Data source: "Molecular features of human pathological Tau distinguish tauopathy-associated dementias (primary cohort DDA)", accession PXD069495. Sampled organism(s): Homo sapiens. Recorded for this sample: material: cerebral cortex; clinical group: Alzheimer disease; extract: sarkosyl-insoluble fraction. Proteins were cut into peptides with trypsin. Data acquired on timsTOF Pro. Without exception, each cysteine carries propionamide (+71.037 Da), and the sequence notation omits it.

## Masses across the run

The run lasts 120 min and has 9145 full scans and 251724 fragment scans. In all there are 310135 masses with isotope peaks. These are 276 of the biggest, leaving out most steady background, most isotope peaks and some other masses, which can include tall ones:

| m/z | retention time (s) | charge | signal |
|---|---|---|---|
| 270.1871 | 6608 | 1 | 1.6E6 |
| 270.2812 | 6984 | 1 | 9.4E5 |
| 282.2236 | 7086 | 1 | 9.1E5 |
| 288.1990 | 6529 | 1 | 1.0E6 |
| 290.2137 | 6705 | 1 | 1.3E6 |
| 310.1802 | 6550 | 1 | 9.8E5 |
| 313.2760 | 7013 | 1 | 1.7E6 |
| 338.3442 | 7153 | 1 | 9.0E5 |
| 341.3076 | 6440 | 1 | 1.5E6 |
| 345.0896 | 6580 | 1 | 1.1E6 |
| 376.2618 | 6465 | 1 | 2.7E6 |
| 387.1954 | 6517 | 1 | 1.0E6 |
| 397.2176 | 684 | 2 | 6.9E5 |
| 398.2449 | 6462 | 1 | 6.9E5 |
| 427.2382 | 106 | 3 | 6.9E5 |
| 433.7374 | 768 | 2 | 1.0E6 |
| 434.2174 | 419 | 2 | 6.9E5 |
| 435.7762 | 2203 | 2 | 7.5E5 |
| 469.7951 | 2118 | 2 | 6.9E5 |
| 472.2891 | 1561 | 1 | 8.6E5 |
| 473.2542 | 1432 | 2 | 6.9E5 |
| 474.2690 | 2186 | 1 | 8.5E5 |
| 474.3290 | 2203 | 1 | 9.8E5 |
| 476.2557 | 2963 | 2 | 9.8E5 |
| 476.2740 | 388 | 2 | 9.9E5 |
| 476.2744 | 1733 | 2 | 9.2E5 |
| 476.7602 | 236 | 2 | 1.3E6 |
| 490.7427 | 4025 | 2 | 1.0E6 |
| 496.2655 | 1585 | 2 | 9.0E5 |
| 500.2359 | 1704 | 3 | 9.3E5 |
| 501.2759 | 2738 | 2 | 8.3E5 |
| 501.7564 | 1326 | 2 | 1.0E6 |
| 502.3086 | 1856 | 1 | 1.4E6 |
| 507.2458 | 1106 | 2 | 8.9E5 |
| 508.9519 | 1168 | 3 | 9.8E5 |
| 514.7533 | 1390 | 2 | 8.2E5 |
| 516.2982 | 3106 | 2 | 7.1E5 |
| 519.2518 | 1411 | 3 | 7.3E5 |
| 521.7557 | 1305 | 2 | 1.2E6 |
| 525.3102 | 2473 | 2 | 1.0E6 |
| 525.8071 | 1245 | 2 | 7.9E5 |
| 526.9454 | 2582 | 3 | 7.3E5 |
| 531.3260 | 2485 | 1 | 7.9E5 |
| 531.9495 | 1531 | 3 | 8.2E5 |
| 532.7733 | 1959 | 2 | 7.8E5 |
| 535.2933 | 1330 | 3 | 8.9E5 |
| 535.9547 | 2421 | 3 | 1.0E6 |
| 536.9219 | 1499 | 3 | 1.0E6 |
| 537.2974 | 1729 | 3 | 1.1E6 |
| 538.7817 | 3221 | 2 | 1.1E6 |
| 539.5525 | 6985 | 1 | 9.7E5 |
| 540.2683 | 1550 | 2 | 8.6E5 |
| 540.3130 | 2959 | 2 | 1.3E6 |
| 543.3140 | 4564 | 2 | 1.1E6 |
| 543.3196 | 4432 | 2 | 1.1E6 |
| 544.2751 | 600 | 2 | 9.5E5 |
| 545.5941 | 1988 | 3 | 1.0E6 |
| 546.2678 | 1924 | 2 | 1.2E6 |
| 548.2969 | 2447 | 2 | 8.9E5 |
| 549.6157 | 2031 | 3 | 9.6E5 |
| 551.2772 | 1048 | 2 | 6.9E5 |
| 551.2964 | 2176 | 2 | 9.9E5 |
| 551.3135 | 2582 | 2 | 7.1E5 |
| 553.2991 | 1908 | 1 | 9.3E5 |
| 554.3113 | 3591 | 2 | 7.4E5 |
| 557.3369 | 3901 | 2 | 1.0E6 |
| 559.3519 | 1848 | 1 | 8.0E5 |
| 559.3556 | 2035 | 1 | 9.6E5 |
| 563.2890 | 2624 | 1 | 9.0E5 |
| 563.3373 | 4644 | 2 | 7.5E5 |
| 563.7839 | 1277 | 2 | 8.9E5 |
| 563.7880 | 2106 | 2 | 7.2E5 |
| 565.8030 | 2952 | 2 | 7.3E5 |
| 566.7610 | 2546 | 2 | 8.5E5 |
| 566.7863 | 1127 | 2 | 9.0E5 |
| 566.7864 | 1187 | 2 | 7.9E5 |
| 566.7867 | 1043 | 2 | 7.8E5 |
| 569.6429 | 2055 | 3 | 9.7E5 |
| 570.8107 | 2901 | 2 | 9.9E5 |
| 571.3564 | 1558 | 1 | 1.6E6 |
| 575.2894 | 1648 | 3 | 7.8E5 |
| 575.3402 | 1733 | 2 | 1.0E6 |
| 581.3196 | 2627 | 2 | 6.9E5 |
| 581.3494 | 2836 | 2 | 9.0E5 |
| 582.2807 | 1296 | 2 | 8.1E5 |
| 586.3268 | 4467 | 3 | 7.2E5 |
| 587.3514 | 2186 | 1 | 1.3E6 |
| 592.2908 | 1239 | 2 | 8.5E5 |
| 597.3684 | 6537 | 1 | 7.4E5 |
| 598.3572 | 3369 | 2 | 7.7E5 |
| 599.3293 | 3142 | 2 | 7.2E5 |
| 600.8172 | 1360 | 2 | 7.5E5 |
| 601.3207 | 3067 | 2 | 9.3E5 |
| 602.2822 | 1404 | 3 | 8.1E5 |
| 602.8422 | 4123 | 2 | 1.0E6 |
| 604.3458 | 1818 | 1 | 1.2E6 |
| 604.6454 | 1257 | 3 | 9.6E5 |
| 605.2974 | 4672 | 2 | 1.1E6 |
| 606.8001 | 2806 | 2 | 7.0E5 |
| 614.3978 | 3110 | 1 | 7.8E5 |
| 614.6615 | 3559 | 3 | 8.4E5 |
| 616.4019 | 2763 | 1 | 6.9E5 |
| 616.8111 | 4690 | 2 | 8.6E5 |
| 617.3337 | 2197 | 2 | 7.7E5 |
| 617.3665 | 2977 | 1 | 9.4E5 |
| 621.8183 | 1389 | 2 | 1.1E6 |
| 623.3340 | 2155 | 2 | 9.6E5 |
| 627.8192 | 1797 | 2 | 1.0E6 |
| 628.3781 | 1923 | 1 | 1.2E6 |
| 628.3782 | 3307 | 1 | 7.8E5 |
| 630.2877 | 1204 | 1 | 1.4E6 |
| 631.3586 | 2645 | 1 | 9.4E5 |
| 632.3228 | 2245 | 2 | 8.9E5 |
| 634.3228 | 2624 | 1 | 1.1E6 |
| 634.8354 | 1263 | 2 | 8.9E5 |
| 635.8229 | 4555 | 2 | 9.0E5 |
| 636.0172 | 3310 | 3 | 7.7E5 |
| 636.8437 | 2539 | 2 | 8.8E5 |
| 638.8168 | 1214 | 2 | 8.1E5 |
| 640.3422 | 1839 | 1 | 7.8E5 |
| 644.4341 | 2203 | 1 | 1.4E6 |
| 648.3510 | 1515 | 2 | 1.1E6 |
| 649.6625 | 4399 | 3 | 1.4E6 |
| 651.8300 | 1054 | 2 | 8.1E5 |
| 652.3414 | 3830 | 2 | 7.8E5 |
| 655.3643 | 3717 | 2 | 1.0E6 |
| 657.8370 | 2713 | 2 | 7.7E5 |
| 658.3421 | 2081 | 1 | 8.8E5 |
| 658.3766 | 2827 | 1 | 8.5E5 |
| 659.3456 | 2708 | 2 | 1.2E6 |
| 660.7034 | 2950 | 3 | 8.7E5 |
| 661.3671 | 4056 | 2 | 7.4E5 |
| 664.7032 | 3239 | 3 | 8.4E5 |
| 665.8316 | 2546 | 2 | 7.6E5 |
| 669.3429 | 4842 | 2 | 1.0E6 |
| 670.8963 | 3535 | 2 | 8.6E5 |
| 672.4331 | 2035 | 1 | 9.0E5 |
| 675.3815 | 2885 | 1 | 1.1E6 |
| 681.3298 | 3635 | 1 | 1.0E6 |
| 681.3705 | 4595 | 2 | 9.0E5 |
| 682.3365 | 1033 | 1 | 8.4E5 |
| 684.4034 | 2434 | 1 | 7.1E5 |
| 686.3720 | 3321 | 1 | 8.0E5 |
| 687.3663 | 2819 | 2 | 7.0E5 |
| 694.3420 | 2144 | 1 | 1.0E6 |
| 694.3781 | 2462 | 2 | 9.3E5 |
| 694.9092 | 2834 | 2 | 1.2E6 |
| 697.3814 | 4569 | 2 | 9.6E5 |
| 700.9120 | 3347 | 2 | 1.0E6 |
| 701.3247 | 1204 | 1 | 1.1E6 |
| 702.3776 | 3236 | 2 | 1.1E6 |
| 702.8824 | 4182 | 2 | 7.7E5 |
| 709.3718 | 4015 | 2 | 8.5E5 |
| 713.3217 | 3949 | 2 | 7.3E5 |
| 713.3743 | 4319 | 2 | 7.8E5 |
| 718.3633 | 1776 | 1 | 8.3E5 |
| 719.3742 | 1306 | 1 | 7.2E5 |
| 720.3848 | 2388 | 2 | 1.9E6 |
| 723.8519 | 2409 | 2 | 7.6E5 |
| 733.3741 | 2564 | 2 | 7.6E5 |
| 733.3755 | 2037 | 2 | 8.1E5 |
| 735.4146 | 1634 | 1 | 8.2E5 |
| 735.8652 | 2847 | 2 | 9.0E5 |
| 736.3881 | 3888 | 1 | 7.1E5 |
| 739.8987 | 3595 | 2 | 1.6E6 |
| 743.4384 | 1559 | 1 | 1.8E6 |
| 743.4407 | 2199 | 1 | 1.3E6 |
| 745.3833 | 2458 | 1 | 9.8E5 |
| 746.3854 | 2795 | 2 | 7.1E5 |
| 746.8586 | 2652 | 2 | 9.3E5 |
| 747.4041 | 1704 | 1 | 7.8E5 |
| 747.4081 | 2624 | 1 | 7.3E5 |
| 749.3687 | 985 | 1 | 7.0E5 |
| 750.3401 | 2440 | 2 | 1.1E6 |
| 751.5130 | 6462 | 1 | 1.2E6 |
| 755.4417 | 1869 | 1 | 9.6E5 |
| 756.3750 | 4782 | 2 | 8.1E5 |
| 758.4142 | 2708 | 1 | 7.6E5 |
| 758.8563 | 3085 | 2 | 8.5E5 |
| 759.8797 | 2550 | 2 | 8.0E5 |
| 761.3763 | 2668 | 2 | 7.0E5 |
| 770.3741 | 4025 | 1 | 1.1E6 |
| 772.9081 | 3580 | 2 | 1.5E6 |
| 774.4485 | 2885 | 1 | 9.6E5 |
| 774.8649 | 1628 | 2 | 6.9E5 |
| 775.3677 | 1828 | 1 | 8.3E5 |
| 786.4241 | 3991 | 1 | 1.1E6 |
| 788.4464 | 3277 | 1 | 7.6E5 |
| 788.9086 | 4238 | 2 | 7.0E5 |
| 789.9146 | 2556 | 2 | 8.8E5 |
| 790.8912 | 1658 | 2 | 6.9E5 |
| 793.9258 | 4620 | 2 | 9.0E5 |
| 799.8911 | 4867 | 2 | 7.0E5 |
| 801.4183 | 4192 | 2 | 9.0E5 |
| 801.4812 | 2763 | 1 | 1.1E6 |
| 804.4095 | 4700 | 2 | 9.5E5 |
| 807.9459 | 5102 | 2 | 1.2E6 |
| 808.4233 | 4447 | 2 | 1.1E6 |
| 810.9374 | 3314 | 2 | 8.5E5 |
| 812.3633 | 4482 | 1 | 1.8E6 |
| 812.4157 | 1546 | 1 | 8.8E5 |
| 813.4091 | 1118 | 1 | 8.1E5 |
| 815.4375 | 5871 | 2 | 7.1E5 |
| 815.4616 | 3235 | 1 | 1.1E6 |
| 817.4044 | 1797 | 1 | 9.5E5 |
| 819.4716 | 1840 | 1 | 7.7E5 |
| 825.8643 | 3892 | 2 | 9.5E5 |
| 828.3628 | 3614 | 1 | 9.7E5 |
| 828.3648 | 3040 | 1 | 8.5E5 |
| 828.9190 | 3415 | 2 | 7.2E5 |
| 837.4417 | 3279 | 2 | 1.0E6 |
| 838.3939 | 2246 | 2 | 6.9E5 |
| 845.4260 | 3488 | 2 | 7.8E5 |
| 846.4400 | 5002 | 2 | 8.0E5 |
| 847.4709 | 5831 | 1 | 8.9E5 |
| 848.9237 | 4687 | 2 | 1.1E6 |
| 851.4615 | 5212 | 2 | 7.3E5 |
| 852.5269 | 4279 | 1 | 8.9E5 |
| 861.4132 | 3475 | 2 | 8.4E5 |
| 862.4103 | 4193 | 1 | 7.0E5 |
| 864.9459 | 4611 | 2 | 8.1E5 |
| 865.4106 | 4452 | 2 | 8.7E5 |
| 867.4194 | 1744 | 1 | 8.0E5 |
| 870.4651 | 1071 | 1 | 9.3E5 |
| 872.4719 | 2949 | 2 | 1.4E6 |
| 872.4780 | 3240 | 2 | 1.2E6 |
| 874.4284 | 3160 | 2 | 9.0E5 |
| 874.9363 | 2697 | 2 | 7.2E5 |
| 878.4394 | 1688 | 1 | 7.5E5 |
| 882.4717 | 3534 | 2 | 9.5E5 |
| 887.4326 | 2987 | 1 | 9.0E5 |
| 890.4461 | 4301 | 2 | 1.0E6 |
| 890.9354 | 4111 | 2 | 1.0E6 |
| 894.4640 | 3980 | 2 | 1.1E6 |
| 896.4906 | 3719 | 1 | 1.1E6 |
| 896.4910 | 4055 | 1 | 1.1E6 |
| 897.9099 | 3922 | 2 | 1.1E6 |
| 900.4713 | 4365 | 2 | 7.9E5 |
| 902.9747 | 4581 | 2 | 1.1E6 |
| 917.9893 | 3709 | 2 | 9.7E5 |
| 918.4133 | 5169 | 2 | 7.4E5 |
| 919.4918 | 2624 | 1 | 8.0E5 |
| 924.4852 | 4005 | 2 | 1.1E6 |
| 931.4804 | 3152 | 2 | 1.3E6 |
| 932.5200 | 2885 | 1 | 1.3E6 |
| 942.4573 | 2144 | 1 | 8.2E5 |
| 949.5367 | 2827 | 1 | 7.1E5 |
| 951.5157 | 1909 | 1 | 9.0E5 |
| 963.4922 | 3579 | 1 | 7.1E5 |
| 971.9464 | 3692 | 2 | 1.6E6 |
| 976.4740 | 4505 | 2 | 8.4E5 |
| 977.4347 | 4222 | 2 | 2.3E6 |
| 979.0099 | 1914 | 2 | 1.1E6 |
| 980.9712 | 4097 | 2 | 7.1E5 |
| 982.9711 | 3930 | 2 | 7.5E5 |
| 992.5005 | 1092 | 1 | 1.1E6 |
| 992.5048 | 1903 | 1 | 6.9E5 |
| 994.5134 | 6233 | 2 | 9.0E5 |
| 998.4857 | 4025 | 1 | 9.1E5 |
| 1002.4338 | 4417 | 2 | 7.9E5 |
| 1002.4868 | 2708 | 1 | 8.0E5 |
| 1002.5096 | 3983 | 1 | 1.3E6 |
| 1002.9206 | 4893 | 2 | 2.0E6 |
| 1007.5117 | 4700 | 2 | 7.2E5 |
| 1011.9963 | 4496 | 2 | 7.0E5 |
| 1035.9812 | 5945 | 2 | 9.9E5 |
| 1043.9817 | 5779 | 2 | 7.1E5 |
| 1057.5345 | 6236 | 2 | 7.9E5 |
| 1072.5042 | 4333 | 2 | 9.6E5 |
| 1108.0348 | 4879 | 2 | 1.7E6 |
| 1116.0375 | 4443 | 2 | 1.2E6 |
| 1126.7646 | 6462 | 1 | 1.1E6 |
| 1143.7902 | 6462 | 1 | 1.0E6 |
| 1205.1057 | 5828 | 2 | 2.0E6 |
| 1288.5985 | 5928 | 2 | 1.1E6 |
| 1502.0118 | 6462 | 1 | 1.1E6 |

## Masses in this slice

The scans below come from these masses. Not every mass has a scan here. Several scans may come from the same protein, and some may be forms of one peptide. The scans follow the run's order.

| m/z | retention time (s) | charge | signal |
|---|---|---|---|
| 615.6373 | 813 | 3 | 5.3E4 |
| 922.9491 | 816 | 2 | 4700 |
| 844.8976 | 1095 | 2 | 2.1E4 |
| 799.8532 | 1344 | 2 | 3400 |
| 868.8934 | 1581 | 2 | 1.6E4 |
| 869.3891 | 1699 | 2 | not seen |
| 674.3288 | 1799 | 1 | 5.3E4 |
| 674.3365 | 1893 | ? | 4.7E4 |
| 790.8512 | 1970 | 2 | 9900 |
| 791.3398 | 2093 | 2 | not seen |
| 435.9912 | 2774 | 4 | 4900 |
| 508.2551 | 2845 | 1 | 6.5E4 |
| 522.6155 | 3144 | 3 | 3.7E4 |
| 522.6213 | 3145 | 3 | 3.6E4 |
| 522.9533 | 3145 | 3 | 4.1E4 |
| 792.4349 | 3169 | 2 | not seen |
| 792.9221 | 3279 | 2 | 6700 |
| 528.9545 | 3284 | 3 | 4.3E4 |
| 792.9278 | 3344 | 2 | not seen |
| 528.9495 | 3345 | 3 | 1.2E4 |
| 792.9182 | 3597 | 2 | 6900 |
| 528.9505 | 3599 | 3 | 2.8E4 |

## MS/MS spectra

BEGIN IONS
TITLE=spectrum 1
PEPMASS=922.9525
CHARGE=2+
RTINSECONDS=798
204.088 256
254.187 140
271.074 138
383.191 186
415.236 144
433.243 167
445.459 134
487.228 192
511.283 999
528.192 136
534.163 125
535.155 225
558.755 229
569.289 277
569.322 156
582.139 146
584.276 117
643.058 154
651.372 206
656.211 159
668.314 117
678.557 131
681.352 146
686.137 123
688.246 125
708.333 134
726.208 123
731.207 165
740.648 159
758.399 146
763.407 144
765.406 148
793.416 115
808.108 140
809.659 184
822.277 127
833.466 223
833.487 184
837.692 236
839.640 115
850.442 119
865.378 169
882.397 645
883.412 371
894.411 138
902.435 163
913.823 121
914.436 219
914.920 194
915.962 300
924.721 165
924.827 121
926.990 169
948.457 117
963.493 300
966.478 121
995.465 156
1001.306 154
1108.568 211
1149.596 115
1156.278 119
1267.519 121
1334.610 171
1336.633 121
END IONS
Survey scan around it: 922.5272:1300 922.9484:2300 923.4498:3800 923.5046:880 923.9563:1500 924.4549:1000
Putative IDs:
- RGESGPP[Oxidation]GQP[Oxidation]GPQGPP[Oxidation]GPK: less likely
Interpreted peaks:
511.28  y5
793.42  y8
850.44  y9
963.49  y10
487.23  b5
584.28  b6
882.40  b9
995.47  b10
1334.61  b14
865.38  b9-NH3
914.44  parent-NH3^2

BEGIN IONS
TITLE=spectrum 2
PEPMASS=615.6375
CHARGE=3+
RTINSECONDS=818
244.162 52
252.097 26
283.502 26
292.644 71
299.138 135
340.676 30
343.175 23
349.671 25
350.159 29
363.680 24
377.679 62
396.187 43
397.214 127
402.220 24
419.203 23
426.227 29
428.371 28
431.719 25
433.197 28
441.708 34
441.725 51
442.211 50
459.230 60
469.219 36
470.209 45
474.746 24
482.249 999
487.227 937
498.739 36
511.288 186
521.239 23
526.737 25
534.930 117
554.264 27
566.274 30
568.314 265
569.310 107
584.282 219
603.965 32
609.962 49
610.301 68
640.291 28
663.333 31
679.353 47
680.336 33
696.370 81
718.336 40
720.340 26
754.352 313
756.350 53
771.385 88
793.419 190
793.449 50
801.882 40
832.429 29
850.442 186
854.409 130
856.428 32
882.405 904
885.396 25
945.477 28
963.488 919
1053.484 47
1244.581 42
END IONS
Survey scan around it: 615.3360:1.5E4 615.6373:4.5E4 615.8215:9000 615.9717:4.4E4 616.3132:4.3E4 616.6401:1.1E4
Putative IDs:
- RGESGPP[Oxidation]GQP[Oxidation]GPQGPP[Oxidation]GPK: more likely than not
Interpreted peaks:
244.16  y2
511.29  y5
568.31  y6
696.37  y7
793.42  y8
397.21  y8^2
850.44  y9
963.49  y10
482.25  y10^2
343.18  b3
487.23  b5
584.28  b6
292.64  b6^2
754.35  b8
377.68  b8^2
882.41  b9
441.71  b9^2
526.74  b11^2
679.35  y7-NH3
1244.58  y13-NH3
469.22  b5-H2O
470.21  b5-NH3
566.27  b6-H2O
433.20  b9-NH3^2
459.23  a5
854.41  a9
609.96  parent-NH3^3
299.14  internal P[Oxidation]GQ
396.19  internal PP[Oxidation]GQ
610.30  parent-NH3^3+i

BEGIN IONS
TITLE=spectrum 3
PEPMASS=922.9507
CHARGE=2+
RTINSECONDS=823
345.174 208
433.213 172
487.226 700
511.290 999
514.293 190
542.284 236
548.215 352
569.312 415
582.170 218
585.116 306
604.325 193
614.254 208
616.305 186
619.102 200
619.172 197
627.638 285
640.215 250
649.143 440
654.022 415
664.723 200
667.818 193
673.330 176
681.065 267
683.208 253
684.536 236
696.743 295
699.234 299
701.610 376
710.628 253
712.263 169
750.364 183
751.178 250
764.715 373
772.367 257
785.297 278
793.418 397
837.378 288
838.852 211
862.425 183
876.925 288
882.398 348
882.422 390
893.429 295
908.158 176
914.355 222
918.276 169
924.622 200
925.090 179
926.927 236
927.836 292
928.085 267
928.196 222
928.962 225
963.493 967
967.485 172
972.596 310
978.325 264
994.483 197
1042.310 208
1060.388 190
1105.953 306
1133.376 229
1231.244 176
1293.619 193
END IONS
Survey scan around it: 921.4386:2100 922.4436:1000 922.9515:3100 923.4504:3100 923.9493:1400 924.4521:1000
Putative IDs: unknown

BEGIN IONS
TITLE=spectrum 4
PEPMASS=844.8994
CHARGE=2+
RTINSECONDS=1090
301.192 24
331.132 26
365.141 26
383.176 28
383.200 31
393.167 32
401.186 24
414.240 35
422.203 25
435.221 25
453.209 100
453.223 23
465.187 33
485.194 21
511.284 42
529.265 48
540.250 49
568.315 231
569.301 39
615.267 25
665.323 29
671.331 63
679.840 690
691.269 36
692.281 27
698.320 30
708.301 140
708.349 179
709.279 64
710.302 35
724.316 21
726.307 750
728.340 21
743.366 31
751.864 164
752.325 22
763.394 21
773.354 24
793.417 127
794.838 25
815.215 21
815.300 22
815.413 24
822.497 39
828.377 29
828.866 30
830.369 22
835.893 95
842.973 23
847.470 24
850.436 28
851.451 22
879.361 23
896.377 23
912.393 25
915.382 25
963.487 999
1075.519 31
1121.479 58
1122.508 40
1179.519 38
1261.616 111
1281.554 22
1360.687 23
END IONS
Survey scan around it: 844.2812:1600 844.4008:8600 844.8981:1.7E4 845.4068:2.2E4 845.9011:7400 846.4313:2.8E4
Putative IDs:
- GESGPP[Oxidation]GQP[Oxidation]GPQGPP[Oxidation]GPK: more likely than not
Interpreted peaks:
301.19  y3
414.24  y4
511.28  y5
568.32  y6
793.42  y8
850.44  y9
963.49  y10
1261.62  y13
679.84  y14^2
708.35  y15^2
751.86  y16^2
726.31  b8
896.38  b10
1121.48  b12
671.33  y14-NH3^2
743.37  y16-NH3^2
708.30  b8-H2O
709.28  b8-NH3
879.36  b10-NH3
835.89  parent-H2O^2
453.21  internal P[Oxidation]GPQG

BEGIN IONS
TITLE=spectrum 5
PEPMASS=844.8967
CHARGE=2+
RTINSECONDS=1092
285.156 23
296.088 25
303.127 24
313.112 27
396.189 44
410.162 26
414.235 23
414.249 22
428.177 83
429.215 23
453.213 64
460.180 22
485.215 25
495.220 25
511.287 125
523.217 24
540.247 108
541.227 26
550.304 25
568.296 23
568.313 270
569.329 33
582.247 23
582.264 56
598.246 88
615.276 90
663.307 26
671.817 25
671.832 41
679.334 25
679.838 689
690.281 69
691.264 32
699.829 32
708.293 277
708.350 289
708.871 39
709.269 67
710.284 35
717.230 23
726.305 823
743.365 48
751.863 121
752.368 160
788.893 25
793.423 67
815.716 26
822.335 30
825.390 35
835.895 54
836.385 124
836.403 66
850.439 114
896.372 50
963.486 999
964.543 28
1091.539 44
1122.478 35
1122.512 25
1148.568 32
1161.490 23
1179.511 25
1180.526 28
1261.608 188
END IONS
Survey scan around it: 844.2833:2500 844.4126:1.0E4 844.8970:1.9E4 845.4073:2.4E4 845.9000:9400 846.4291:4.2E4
Putative IDs:
- GESGPP[Oxidation]GQP[Oxidation]GPQGPP[Oxidation]GPK: more likely than not
Interpreted peaks:
414.24  y4
511.29  y5
568.31  y6
793.42  y8
850.44  y9
963.49  y10
1091.54  y11
1148.57  y12
1261.61  y13
679.84  y14^2
708.35  y15^2
751.86  y16^2
428.18  b5
541.23  b6
598.25  b7
726.31  b8
896.37  b10
679.33  y7-NH3
699.83  y15-NH3^2
313.11  b4-H2O
410.16  b5-H2O
523.22  b6-H2O
708.29  b8-H2O
1161.49  b13-NH3
835.90  parent-H2O^2
836.39  parent-NH3^2
396.19  internal PP[Oxidation]GQ
752.37  y16^2+i
836.40  parent-H2O^2+i

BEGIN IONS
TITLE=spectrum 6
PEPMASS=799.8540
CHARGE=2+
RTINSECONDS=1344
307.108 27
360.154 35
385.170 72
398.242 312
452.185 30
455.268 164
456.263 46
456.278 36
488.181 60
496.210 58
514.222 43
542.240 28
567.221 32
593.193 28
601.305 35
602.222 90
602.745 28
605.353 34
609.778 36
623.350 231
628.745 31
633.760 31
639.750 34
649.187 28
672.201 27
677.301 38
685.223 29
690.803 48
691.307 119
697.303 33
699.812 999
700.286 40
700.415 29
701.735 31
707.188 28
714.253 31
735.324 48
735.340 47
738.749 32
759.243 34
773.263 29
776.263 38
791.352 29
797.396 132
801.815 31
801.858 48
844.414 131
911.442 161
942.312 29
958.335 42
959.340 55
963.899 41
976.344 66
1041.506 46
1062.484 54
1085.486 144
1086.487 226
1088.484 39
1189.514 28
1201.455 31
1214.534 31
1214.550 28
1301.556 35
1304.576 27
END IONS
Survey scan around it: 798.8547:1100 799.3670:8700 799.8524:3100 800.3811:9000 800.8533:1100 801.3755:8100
Putative IDs:
- EAPSECNCPAGPPGK: almost certain
Interpreted peaks:
398.24  y4
455.27  y5
623.35  y7
797.40  y8
911.44  y9
1085.49  y10
1214.53  y11
1301.56  y12
699.81  y13^2
735.32  y14^2
385.17  b4
514.22  b5
976.34  b8
1201.46  b11
690.80  y13-H2O^2
691.31  y13-NH3^2
496.21  b5-H2O
958.34  b8-H2O
959.34  b8-NH3
791.35  parent-NH3^2
488.18  internal PSEC
602.22  internal PSECN

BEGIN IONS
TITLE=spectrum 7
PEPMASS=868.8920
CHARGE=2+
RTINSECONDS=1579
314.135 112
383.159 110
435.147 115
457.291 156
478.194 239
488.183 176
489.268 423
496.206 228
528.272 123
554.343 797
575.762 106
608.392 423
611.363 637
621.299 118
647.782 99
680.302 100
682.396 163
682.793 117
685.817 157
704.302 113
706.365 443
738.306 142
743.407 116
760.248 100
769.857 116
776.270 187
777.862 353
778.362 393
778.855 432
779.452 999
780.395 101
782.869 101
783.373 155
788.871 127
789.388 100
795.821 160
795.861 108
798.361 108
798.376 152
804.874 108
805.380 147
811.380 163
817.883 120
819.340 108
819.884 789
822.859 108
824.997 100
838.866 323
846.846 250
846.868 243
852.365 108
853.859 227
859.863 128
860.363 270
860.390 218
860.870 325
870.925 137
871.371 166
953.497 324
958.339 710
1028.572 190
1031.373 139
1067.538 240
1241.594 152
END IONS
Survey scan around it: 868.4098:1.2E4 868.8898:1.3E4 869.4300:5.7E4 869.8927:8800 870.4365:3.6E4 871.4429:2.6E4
Putative IDs:
- [Glu->pyro-Glu]-EAPSECNCPAGPPGKR: more likely than not
Interpreted peaks:
457.29  y4
554.34  y5
611.36  y6
682.40  y7
779.45  y8
953.50  y9
1067.54  y10
1241.59  y11
621.30  y11^2
685.82  y12^2
777.86  y14^2
496.21  b5
958.34  b8
804.87  y15-NH3^2
478.19  b5-H2O
860.39  parent-NH3^2
314.14  internal PSE
488.18  internal PSEC
776.27  internal PSECNC
778.36  y14^2+i
805.38  y15-NH3^2+i

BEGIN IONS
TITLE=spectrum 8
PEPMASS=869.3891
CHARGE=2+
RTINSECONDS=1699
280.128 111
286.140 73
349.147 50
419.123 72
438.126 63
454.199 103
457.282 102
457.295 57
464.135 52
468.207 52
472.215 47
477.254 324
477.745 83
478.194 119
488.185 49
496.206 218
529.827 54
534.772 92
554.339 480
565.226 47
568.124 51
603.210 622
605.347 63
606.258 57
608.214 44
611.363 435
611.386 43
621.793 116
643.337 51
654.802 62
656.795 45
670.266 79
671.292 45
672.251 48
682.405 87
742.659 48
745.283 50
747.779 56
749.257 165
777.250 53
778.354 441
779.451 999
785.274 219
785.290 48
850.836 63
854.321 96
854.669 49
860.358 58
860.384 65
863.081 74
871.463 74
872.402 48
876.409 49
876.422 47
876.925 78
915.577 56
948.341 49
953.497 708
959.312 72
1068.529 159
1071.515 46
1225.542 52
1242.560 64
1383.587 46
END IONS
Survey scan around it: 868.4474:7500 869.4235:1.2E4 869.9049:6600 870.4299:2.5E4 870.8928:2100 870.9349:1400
Putative IDs:
- EAPSECN[Ammonia-loss]CPAGPPGKR: about even
Interpreted peaks:
457.28  y4
554.34  y5
611.36  y6
682.41  y7
779.45  y8
953.50  y9
477.25  y9^2
785.27  b7
959.31  b8
280.13  b3-H2O
496.21  b5-H2O
860.38  parent-H2O^2

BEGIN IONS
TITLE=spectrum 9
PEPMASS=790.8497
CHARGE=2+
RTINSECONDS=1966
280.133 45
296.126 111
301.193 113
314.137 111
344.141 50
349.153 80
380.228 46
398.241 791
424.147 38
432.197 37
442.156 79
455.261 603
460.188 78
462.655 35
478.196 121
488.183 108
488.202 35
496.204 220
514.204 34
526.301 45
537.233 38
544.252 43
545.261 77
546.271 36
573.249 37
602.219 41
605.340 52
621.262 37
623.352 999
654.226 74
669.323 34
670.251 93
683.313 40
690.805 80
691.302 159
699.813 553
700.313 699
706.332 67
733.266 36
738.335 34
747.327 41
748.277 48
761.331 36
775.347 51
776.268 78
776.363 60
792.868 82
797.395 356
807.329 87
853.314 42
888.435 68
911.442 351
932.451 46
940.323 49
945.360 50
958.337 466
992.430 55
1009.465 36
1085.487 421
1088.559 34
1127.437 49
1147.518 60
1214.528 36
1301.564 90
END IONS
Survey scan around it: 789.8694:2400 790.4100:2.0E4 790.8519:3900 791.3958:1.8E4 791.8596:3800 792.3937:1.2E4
Compared with scan 6, this peptide measures about 18.01 Da lighter. Shared peaks include that scan's y5, y7, y8, y9, y10, y11, y12 and y13^2. Shifted by that mass: scan 6's b5 to 496.20, b8 to 958.34.
Putative IDs:
- [Glu->pyro-Glu]-EAPSECNCPAGPPGK: more likely than not
Interpreted peaks:
398.24  y4
455.26  y5
526.30  y6
623.35  y7
797.40  y8
911.44  y9
1085.49  y10
1214.53  y11
1301.56  y12
699.81  y13^2
496.20  b5
670.25  b6
958.34  b8
380.23  y4-H2O
690.81  y13-H2O^2
691.30  y13-NH3^2
349.15  b4-H2O
478.20  b5-H2O
940.32  b8-H2O
296.13  internal PSE-H2O
314.14  internal PSE
488.18  internal PSEC
776.27  internal PSECNC
700.31  y13^2+i

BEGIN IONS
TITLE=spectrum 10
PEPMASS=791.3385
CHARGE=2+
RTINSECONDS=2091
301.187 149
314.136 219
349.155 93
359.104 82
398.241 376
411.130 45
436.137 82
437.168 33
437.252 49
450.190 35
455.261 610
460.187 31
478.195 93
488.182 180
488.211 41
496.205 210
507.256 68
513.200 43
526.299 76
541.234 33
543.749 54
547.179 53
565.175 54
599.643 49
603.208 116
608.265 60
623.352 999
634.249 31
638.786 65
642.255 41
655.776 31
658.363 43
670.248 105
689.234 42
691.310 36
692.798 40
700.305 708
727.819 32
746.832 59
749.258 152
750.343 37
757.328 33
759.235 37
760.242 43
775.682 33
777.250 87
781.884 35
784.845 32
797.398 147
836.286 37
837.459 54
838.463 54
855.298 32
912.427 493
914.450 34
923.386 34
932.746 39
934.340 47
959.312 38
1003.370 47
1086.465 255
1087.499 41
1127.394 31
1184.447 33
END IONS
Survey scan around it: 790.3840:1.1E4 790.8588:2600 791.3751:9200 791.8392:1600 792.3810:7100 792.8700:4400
Against scan 6, the neutral mass is about 17.03 Da lighter. The peaks in common include that scan's y4, y5, y7 and y8. Shifted by that mass: scan 6's b8 to 959.31, b11 to 1184.45.
Putative IDs:
- EAPSECN[Ammonia-loss]CPAGPPGK: more likely than not
Interpreted peaks:
301.19  y3
398.24  y4
455.26  y5
526.30  y6
623.35  y7
797.40  y8
959.31  b8
1184.45  b11
496.21  b5-H2O
670.25  b6-H2O
314.14  internal PSE
488.18  internal PSEC

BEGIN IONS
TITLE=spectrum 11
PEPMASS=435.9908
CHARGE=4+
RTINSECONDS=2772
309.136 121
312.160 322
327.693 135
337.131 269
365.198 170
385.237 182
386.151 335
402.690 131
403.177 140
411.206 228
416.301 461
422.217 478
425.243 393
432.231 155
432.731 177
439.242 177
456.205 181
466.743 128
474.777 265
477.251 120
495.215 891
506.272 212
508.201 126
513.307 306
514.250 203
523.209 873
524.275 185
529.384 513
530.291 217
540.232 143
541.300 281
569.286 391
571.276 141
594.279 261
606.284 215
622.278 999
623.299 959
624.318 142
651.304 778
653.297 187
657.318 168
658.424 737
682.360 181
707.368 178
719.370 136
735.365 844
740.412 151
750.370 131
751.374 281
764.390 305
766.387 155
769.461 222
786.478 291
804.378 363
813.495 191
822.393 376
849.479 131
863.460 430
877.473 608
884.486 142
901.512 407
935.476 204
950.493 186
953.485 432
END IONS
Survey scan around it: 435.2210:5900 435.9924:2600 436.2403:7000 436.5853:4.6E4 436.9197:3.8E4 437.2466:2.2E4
Putative IDs:
- INHGFLSADQQ[Deamidated]LIKR: almost certain
Interpreted peaks:
416.30  y3
529.38  y4
658.42  y5
786.48  y6
901.51  y7
530.29  y9^2
365.20  b3
422.22  b4
569.29  b5
682.36  b6
769.46  y6-NH3
385.24  y6-NH3^2
884.49  y7-NH3

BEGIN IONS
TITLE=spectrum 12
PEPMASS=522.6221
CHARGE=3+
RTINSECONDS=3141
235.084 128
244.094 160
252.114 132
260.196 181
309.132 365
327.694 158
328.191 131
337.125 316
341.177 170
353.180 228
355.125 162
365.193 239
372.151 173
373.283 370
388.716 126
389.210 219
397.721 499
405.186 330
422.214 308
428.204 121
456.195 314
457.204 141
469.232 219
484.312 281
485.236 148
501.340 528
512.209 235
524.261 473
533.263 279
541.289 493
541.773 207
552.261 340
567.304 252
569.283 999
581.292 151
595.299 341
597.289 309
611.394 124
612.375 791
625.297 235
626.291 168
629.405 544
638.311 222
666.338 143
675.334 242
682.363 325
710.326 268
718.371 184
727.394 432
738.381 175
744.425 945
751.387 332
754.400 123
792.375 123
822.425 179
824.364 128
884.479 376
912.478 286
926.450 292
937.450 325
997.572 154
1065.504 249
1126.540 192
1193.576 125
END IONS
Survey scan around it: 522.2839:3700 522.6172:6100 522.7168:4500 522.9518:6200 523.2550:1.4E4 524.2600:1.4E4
Against scan 11, the neutral mass is about 175.09 Da lighter. Shared peaks include scan 11's b3, b4, b5 and b6.
Putative IDs:
- INHGFLS[Dehydrated]ADQQLIK: highly likely
Interpreted peaks:
260.20  y2
373.28  y3
501.34  y4
629.41  y5
744.43  y6
884.48  y8
997.57  y9
365.19  b3
422.21  b4
569.28  b5
682.36  b6
751.39  b7
822.43  b8
937.45  b9
469.23  b9^2
1065.50  b10
533.26  b10^2
1193.58  b11
597.29  b11^2
484.31  y4-NH3
612.38  y5-NH3
727.39  y6-NH3
718.37  y13-NH3^2
405.19  b4-NH3
552.26  b5-NH3
524.26  b10-H2O^2
541.29  a5
244.09  internal DQ
309.13  internal NHG
372.15  internal DQQ
485.24  internal DQQL

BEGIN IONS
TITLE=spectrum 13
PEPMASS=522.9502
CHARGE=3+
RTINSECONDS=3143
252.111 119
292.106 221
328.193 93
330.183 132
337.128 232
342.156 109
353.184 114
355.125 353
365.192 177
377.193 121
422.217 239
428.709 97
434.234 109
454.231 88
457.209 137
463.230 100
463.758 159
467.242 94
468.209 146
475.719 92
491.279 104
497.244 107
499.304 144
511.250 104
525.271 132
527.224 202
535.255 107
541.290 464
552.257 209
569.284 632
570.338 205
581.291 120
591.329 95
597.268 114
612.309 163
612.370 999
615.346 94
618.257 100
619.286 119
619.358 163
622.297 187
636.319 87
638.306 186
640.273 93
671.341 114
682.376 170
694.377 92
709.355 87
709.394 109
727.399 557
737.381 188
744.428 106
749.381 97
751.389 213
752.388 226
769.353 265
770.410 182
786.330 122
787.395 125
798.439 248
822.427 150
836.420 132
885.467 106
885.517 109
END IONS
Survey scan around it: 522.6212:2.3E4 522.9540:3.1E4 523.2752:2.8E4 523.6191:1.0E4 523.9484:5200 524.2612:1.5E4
Putative IDs:
- INHGFLSADQQ[Ammonia-loss]LIK: less likely
- INHGFLSADQ[Ammonia-loss]QLIK: less likely
The doubt is over which residue is modified.
Interpreted peaks for the first candidate:
612.37  y5
727.40  y6
798.44  y7
885.47  y8
365.19  b3
422.22  b4
569.28  b5
682.38  b6
709.39  y6-H2O
434.23  y8-H2O^2
552.26  b5-NH3
751.39  b7-H2O
822.43  b8-H2O
541.29  a5
342.16  internal HGF
353.18  internal QQ[Ammonia-loss]L
355.13  internal DQQ[Ammonia-loss]
468.21  internal DQQ[Ammonia-loss]L

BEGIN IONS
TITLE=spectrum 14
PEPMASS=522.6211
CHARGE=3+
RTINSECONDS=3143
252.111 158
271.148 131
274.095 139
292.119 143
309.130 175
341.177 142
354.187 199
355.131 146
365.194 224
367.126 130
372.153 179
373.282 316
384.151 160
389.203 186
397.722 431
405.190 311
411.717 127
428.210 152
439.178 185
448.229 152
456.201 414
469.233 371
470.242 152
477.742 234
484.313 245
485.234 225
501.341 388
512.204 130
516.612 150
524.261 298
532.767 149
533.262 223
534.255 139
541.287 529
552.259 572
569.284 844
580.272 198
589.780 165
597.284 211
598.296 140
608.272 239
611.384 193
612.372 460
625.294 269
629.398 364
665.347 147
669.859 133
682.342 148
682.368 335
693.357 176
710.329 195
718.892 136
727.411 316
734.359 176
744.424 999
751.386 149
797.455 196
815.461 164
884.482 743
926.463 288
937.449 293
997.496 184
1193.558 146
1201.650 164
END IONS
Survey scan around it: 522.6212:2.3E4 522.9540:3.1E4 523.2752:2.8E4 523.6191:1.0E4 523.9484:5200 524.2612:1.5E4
Same precursor as scan 12 and at about the same time. Shared peaks include that scan's b10^2, b11, b11^2, y3, y4, y5, y6 and y8.
Putative IDs:
- INHGFLS[Dehydrated]ADQQLIK: highly likely
Interpreted peaks:
373.28  y3
501.34  y4
629.40  y5
744.42  y6
815.46  y7
884.48  y8
1201.65  y11
669.86  y12^2
365.19  b3
569.28  b5
682.37  b6
751.39  b7
411.72  b8^2
937.45  b9
469.23  b9^2
533.26  b10^2
1193.56  b11
597.28  b11^2
484.31  y4-NH3
612.37  y5-NH3
727.41  y6-NH3
797.46  y7-H2O
405.19  b4-NH3
552.26  b5-NH3
665.35  b6-NH3
734.36  b7-NH3
524.26  b10-H2O^2
541.29  a5
516.61  parent-H2O^3
252.11  internal NH
309.13  internal NHG
372.15  internal DQQ
384.15  internal S[Dehydrated]ADQ
456.20  internal NHGF
485.23  internal DQQL

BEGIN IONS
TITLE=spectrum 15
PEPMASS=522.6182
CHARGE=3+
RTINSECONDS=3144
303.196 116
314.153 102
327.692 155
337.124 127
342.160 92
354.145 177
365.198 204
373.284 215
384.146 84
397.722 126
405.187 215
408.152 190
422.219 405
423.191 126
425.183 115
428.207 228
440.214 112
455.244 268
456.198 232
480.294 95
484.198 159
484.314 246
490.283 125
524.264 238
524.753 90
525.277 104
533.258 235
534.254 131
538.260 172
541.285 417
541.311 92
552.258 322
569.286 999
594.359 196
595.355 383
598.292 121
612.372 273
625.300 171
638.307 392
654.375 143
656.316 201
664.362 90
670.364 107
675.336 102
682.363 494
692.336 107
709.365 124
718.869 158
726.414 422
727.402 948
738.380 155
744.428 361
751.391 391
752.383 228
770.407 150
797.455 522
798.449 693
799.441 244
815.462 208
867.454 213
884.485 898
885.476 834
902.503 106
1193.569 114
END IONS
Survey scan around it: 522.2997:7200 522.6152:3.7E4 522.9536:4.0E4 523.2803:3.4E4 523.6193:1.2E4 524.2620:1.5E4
Putative IDs: no confident match

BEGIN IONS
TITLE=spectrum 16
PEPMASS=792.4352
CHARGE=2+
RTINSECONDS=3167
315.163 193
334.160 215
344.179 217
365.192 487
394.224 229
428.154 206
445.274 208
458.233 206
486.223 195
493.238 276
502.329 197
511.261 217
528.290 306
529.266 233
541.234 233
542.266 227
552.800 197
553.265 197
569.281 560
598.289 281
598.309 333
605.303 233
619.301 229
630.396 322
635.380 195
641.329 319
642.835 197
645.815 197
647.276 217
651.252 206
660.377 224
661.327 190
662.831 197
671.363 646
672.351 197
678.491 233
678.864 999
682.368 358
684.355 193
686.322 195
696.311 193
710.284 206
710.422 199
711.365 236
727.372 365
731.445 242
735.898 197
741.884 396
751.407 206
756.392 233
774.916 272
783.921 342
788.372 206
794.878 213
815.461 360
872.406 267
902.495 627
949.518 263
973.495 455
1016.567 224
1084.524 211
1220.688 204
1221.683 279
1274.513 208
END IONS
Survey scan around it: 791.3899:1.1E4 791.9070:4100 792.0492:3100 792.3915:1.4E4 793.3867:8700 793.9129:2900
Against scan 12, the neutral mass is about 18.01 Da heavier. Recurring here: that scan's b3, b5 and b6. Moved by the same mass, divided by the ion's charge: scan 12's b10^2 to 542.27, y8 to 902.50.
Putative IDs:
- INHGFLSADQQLIK: almost certain
Interpreted peaks:
815.46  y7
902.50  y8
678.86  y12^2
735.90  y13^2
365.19  b3
569.28  b5
682.37  b6
542.27  b10^2
662.83  b12^2
727.37  y13-NH3^2
783.92  parent-NH3^2

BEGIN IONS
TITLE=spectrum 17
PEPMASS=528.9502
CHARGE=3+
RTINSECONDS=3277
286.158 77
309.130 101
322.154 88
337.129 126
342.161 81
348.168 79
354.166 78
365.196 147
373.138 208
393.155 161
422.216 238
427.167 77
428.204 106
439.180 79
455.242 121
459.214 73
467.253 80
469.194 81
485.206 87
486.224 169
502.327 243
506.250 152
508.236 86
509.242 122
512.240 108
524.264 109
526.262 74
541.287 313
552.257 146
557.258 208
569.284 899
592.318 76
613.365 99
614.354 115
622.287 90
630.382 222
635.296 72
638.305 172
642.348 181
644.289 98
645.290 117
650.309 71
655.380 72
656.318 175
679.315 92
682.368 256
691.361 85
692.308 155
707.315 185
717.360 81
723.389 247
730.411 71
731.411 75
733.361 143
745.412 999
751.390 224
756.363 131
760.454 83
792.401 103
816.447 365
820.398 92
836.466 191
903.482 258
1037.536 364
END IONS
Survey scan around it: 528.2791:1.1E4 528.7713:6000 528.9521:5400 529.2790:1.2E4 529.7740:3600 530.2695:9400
Relative to scan 16, this peptide measures about 0.97 Da heavier. Shared peaks include scan 16's b3, b5 and b6. Shifted by that mass: scan 16's y7 to 816.45, y8 to 903.48.
Putative IDs:
- INHGFLSADQQ[Deamidated]LIK: highly likely
Interpreted peaks:
502.33  y4
630.38  y5
745.41  y6
816.45  y7
903.48  y8
365.20  b3
422.22  b4
569.28  b5
682.37  b6
348.17  b3-NH3
552.26  b5-NH3
751.39  b7-H2O
541.29  a5
309.13  internal NHG
373.14  internal DQQ[Deamidated]
455.24  internal HGFL
486.22  internal DQQ[Deamidated]L

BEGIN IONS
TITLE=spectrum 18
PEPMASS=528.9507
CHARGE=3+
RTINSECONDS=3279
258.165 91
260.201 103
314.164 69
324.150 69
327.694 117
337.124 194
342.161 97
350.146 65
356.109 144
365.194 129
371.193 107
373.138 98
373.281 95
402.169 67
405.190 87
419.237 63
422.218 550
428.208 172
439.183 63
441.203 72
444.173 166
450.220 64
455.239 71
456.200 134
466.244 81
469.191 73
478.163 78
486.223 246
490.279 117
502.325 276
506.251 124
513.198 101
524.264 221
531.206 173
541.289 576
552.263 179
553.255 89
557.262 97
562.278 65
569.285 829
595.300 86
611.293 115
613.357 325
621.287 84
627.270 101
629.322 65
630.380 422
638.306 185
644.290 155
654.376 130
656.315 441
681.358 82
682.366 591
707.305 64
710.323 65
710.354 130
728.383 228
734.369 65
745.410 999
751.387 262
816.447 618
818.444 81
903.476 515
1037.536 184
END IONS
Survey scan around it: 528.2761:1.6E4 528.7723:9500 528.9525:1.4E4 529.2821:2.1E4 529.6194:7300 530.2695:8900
Same precursor as scan 17 and at about the same time. The peaks in common include that scan's b4, b5, b6, y4, y5, y6, y7 and y8.
Putative IDs:
- INHGFLSADQQ[Deamidated]LIK: almost certain
Interpreted peaks:
260.20  y2
373.28  y3
502.33  y4
630.38  y5
745.41  y6
816.45  y7
903.48  y8
365.19  b3
422.22  b4
569.29  b5
682.37  b6
613.36  y5-NH3
728.38  y6-NH3
405.19  b4-NH3
552.26  b5-NH3
751.39  b7-H2O
541.29  a5
654.38  a6
371.19  internal QQ[Deamidated]L
373.14  internal DQQ[Deamidated]
444.17  internal ADQQ[Deamidated]
455.24  internal HGFL
456.20  internal NHGF
486.22  internal DQQ[Deamidated]L

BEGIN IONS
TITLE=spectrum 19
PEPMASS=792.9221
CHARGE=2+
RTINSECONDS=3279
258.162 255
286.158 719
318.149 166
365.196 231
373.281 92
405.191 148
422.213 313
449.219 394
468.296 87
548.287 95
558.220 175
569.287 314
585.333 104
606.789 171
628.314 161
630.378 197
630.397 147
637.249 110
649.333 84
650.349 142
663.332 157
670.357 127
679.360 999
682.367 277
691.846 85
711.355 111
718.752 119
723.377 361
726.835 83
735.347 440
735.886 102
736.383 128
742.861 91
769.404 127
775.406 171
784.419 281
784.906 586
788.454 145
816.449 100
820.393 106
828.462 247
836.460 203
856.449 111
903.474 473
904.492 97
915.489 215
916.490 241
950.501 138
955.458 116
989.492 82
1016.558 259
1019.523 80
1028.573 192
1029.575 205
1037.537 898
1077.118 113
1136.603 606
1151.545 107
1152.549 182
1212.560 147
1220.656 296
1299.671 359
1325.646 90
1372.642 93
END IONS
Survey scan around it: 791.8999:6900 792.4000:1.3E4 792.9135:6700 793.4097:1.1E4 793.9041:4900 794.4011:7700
The same neutral mass as scan 18, in a different charge state and at about the same time. Recurring here: that scan's b3, b4, b5, b6, y3, y5, y7 and y8.
Putative IDs:
- INHGFLSADQQ[Deamidated]LIK: about even
- INHGFLSADQ[Deamidated]QLIK: about even
The doubt is over which residue is modified.
Interpreted peaks for the first candidate:
373.28  y3
630.38  y5
816.45  y7
903.47  y8
1016.56  y9
1220.66  y11
679.36  y12^2
736.38  y13^2
365.20  b3
422.21  b4
569.29  b5
682.37  b6
769.40  b7
955.46  b9
1212.56  b11
606.79  b11^2
1325.65  b12
663.33  b12^2
670.36  y12-H2O^2
405.19  b4-NH3
711.36  b13-NH3^2
784.42  parent-NH3^2

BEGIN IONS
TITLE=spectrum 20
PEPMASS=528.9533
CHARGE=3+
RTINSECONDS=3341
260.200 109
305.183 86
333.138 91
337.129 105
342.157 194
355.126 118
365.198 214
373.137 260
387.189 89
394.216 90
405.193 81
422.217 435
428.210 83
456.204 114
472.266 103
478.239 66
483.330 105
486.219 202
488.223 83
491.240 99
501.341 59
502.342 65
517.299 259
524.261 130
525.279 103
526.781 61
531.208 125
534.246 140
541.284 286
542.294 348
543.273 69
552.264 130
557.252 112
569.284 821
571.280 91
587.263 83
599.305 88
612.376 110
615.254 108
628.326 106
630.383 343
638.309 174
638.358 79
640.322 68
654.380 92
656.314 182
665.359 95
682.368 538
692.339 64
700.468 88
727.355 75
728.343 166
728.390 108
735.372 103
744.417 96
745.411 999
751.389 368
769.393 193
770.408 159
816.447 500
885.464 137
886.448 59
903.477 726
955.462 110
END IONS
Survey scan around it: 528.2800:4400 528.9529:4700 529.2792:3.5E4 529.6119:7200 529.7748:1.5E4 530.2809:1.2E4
The same precursor as scan 18. A modification may sit on another residue here, which would move the fragments between the two sites. Recurring here: that scan's b4, b5, b6, y2, y5, y6, y7 and y8.
Putative IDs:
- INHGFLSADQ[Deamidated]QLIK: almost certain
Interpreted peaks:
260.20  y2
501.34  y4
630.38  y5
745.41  y6
816.45  y7
903.48  y8
365.20  b3
422.22  b4
569.28  b5
682.37  b6
769.39  b7
955.46  b9
478.24  b9^2
483.33  y4-H2O
728.39  y6-NH3
885.46  y8-H2O
886.45  y8-NH3
405.19  b4-NH3
552.26  b5-NH3
751.39  b7-H2O
534.25  b10-NH3^2
342.16  internal HGF
373.14  internal DQ[Deamidated]Q
387.19  internal LSAD
486.22  internal DQ[Deamidated]QL

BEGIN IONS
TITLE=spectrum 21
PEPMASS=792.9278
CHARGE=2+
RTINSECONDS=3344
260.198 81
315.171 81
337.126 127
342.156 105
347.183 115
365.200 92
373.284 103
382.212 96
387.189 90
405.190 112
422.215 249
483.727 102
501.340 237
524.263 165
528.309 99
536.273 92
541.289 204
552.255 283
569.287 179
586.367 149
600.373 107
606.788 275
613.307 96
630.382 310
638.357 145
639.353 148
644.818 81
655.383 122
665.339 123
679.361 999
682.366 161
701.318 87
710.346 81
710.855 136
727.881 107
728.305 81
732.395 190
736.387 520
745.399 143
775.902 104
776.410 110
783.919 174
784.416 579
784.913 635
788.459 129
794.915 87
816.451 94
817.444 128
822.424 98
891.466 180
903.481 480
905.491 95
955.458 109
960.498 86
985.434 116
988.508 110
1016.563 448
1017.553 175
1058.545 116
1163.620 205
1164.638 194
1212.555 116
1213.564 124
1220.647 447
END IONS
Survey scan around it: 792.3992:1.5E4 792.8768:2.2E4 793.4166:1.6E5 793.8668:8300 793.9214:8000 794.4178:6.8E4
Same neutral mass as scan 20, at another charge and at about the same time. Shared peaks include that scan's b6, b9, y2, y4, y5, y6, y7 and y8.
Putative IDs:
- INHGFLSADQ[Deamidated]QLIK: highly likely
- INHGFLSADQQ[Deamidated]LIK: less likely
The doubt is over which residue is modified.
Interpreted peaks for the first candidate:
260.20  y2
373.28  y3
501.34  y4
630.38  y5
745.40  y6
816.45  y7
903.48  y8
1016.56  y9
1163.62  y10
1220.65  y11
679.36  y12^2
736.39  y13^2
365.20  b3
422.22  b4
569.29  b5
682.37  b6
955.46  b9
1212.56  b11
606.79  b11^2
727.88  y13-NH3^2
347.18  b3-H2O
405.19  b4-NH3
552.26  b5-NH3
665.34  b6-NH3
822.42  b8-H2O
710.86  b13-H2O^2
541.29  a5
783.92  parent-H2O^2
784.42  parent-NH3^2
342.16  internal HGF
387.19  internal LSAD
784.91  parent-NH3^2+i
1213.56  b11+i

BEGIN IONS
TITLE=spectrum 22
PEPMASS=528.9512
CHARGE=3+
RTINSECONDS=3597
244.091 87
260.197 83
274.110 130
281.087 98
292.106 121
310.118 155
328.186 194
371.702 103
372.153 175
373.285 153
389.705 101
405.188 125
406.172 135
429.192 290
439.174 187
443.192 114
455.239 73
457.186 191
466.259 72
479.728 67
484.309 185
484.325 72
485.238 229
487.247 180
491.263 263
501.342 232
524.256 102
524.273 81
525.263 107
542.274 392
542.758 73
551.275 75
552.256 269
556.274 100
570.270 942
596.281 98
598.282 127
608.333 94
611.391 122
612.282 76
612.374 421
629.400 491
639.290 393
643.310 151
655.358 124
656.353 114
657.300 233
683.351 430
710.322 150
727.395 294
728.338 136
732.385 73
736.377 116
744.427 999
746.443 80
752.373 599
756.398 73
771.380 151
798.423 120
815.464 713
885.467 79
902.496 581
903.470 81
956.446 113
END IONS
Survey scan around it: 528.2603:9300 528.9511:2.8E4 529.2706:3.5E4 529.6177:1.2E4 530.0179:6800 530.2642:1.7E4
Same neutral mass as scan 21, in a different charge state, but 4 min later. A modification may sit on another residue here, which would move the fragments between the two sites. The peaks in common include scan 21's y2, y3, y4 and y13^2.
Putative IDs:
- IN[Deamidated]HGFLSADQQLIK: highly likely
Interpreted peaks:
260.20  y2
373.29  y3
501.34  y4
629.40  y5
744.43  y6
815.46  y7
902.50  y8
736.38  y13^2
570.27  b5
683.35  b6
956.45  b9
542.76  b10^2
484.31  y4-NH3
612.37  y5-NH3
727.40  y6-NH3
885.47  y8-NH3
405.19  b4-H2O
406.17  b4-NH3
552.26  b5-H2O
752.37  b7-H2O
542.27  a5
655.36  a6
244.09  internal DQ
372.15  internal DQQ
443.19  internal ADQQ
455.24  internal HGFL
457.19  internal N[Deamidated]HGF
485.24  internal DQQL

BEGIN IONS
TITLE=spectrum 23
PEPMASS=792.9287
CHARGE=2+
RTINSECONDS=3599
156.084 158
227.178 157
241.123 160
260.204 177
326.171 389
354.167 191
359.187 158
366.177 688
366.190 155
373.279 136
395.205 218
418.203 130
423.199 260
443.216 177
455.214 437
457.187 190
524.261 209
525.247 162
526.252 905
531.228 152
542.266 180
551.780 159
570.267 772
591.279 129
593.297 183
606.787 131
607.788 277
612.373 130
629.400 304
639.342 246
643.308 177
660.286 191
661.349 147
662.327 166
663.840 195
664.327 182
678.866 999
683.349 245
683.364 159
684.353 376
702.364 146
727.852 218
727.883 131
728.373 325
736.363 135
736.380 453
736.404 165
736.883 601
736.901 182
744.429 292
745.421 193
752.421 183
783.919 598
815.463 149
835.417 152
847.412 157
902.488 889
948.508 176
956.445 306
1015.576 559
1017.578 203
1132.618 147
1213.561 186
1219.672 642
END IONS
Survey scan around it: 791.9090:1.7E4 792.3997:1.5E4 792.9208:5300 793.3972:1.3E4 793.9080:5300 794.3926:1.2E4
The same precursor as scan 21, but 4 min later. A modification may sit on another residue here, which would move the fragments between the two sites. Recurring here: that scan's b11^2, y3 and y13^2.
Putative IDs:
- IN[Deamidated]HGFLSADQQLIK: almost certain
Interpreted peaks:
373.28  y3
629.40  y5
744.43  y6
815.46  y7
902.49  y8
1015.58  y9
1219.67  y11
678.87  y12^2
736.38  y13^2
366.18  b3
423.20  b4
570.27  b5
683.35  b6
956.45  b9
606.79  b11^2
612.37  y5-NH3
395.21  a4
783.92  parent-H2O^2
736.88  y13^2+i

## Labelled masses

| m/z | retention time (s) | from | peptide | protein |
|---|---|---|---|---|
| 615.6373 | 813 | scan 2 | RGESGPP[Oxidation]GQP[Oxidation]GPQGPP[Oxidation]GPK (uncertain) | COL25A1, if the peptide is right |
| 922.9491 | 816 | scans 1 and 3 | RGESGPP[Oxidation]GQP[Oxidation]GPQGPP[Oxidation]GPK (only a guess) | COL25A1, if the peptide is right |
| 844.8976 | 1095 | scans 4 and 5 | GESGPP[Oxidation]GQP[Oxidation]GPQGPP[Oxidation]GPK (uncertain) | COL25A1, if the peptide is right |
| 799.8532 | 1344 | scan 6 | EAPSECNCPAGPPGK | COL25A1 |
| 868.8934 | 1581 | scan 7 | [Glu->pyro-Glu]-EAPSECNCPAGPPGKR (uncertain) | COL25A1, if the peptide is right |
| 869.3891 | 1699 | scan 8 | EAPSECN[Ammonia-loss]CPAGPPGKR (only a guess) | COL25A1, if the peptide is right |
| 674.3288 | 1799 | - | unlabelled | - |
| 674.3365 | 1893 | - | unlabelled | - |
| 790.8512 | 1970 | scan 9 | [Glu->pyro-Glu]-EAPSECNCPAGPPGK (uncertain) | COL25A1, if the peptide is right |
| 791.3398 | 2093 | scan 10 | EAPSECN[Ammonia-loss]CPAGPPGK (uncertain) | COL25A1, if the peptide is right |
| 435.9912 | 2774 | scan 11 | INHGFLSADQQ[Deamidated]LIKR | COL25A1 |
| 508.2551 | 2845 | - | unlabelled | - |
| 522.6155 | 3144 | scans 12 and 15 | INHGFLS[Dehydrated]ADQQLIK | COL25A1 |
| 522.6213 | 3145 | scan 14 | INHGFLS[Dehydrated]ADQQLIK | COL25A1 |
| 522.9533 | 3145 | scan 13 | INHGFLSADQQ[Ammonia-loss]LIK (only a guess) | COL25A1, if the peptide is right |
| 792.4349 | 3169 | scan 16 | INHGFLSADQQLIK | COL25A1 |
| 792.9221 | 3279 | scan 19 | INHGFLSADQQ[Deamidated]LIK (site uncertain) | COL25A1 |
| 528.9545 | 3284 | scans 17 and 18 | INHGFLSADQQ[Deamidated]LIK | COL25A1 |
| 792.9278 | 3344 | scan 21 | INHGFLSADQ[Deamidated]QLIK (site uncertain) | COL25A1 |
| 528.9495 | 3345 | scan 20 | INHGFLSADQ[Deamidated]QLIK | COL25A1 |
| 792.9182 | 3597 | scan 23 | IN[Deamidated]HGFLSADQQLIK | COL25A1 |
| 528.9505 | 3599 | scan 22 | IN[Deamidated]HGFLSADQQLIK | COL25A1 |

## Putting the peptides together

- Scans 6, 11, 12, 14, 16, 17, 18, 19, 20, 21, 22 and 23: 3 peptides of Collagen alpha-1(XXV) chain (COL25A1, Q9BXS0). These scans cover residues 113-127 and 170-184 of its 654 residues. Scans 1, 2, 4, 5, 7, 8, 9, 10 and 13 may belong here too.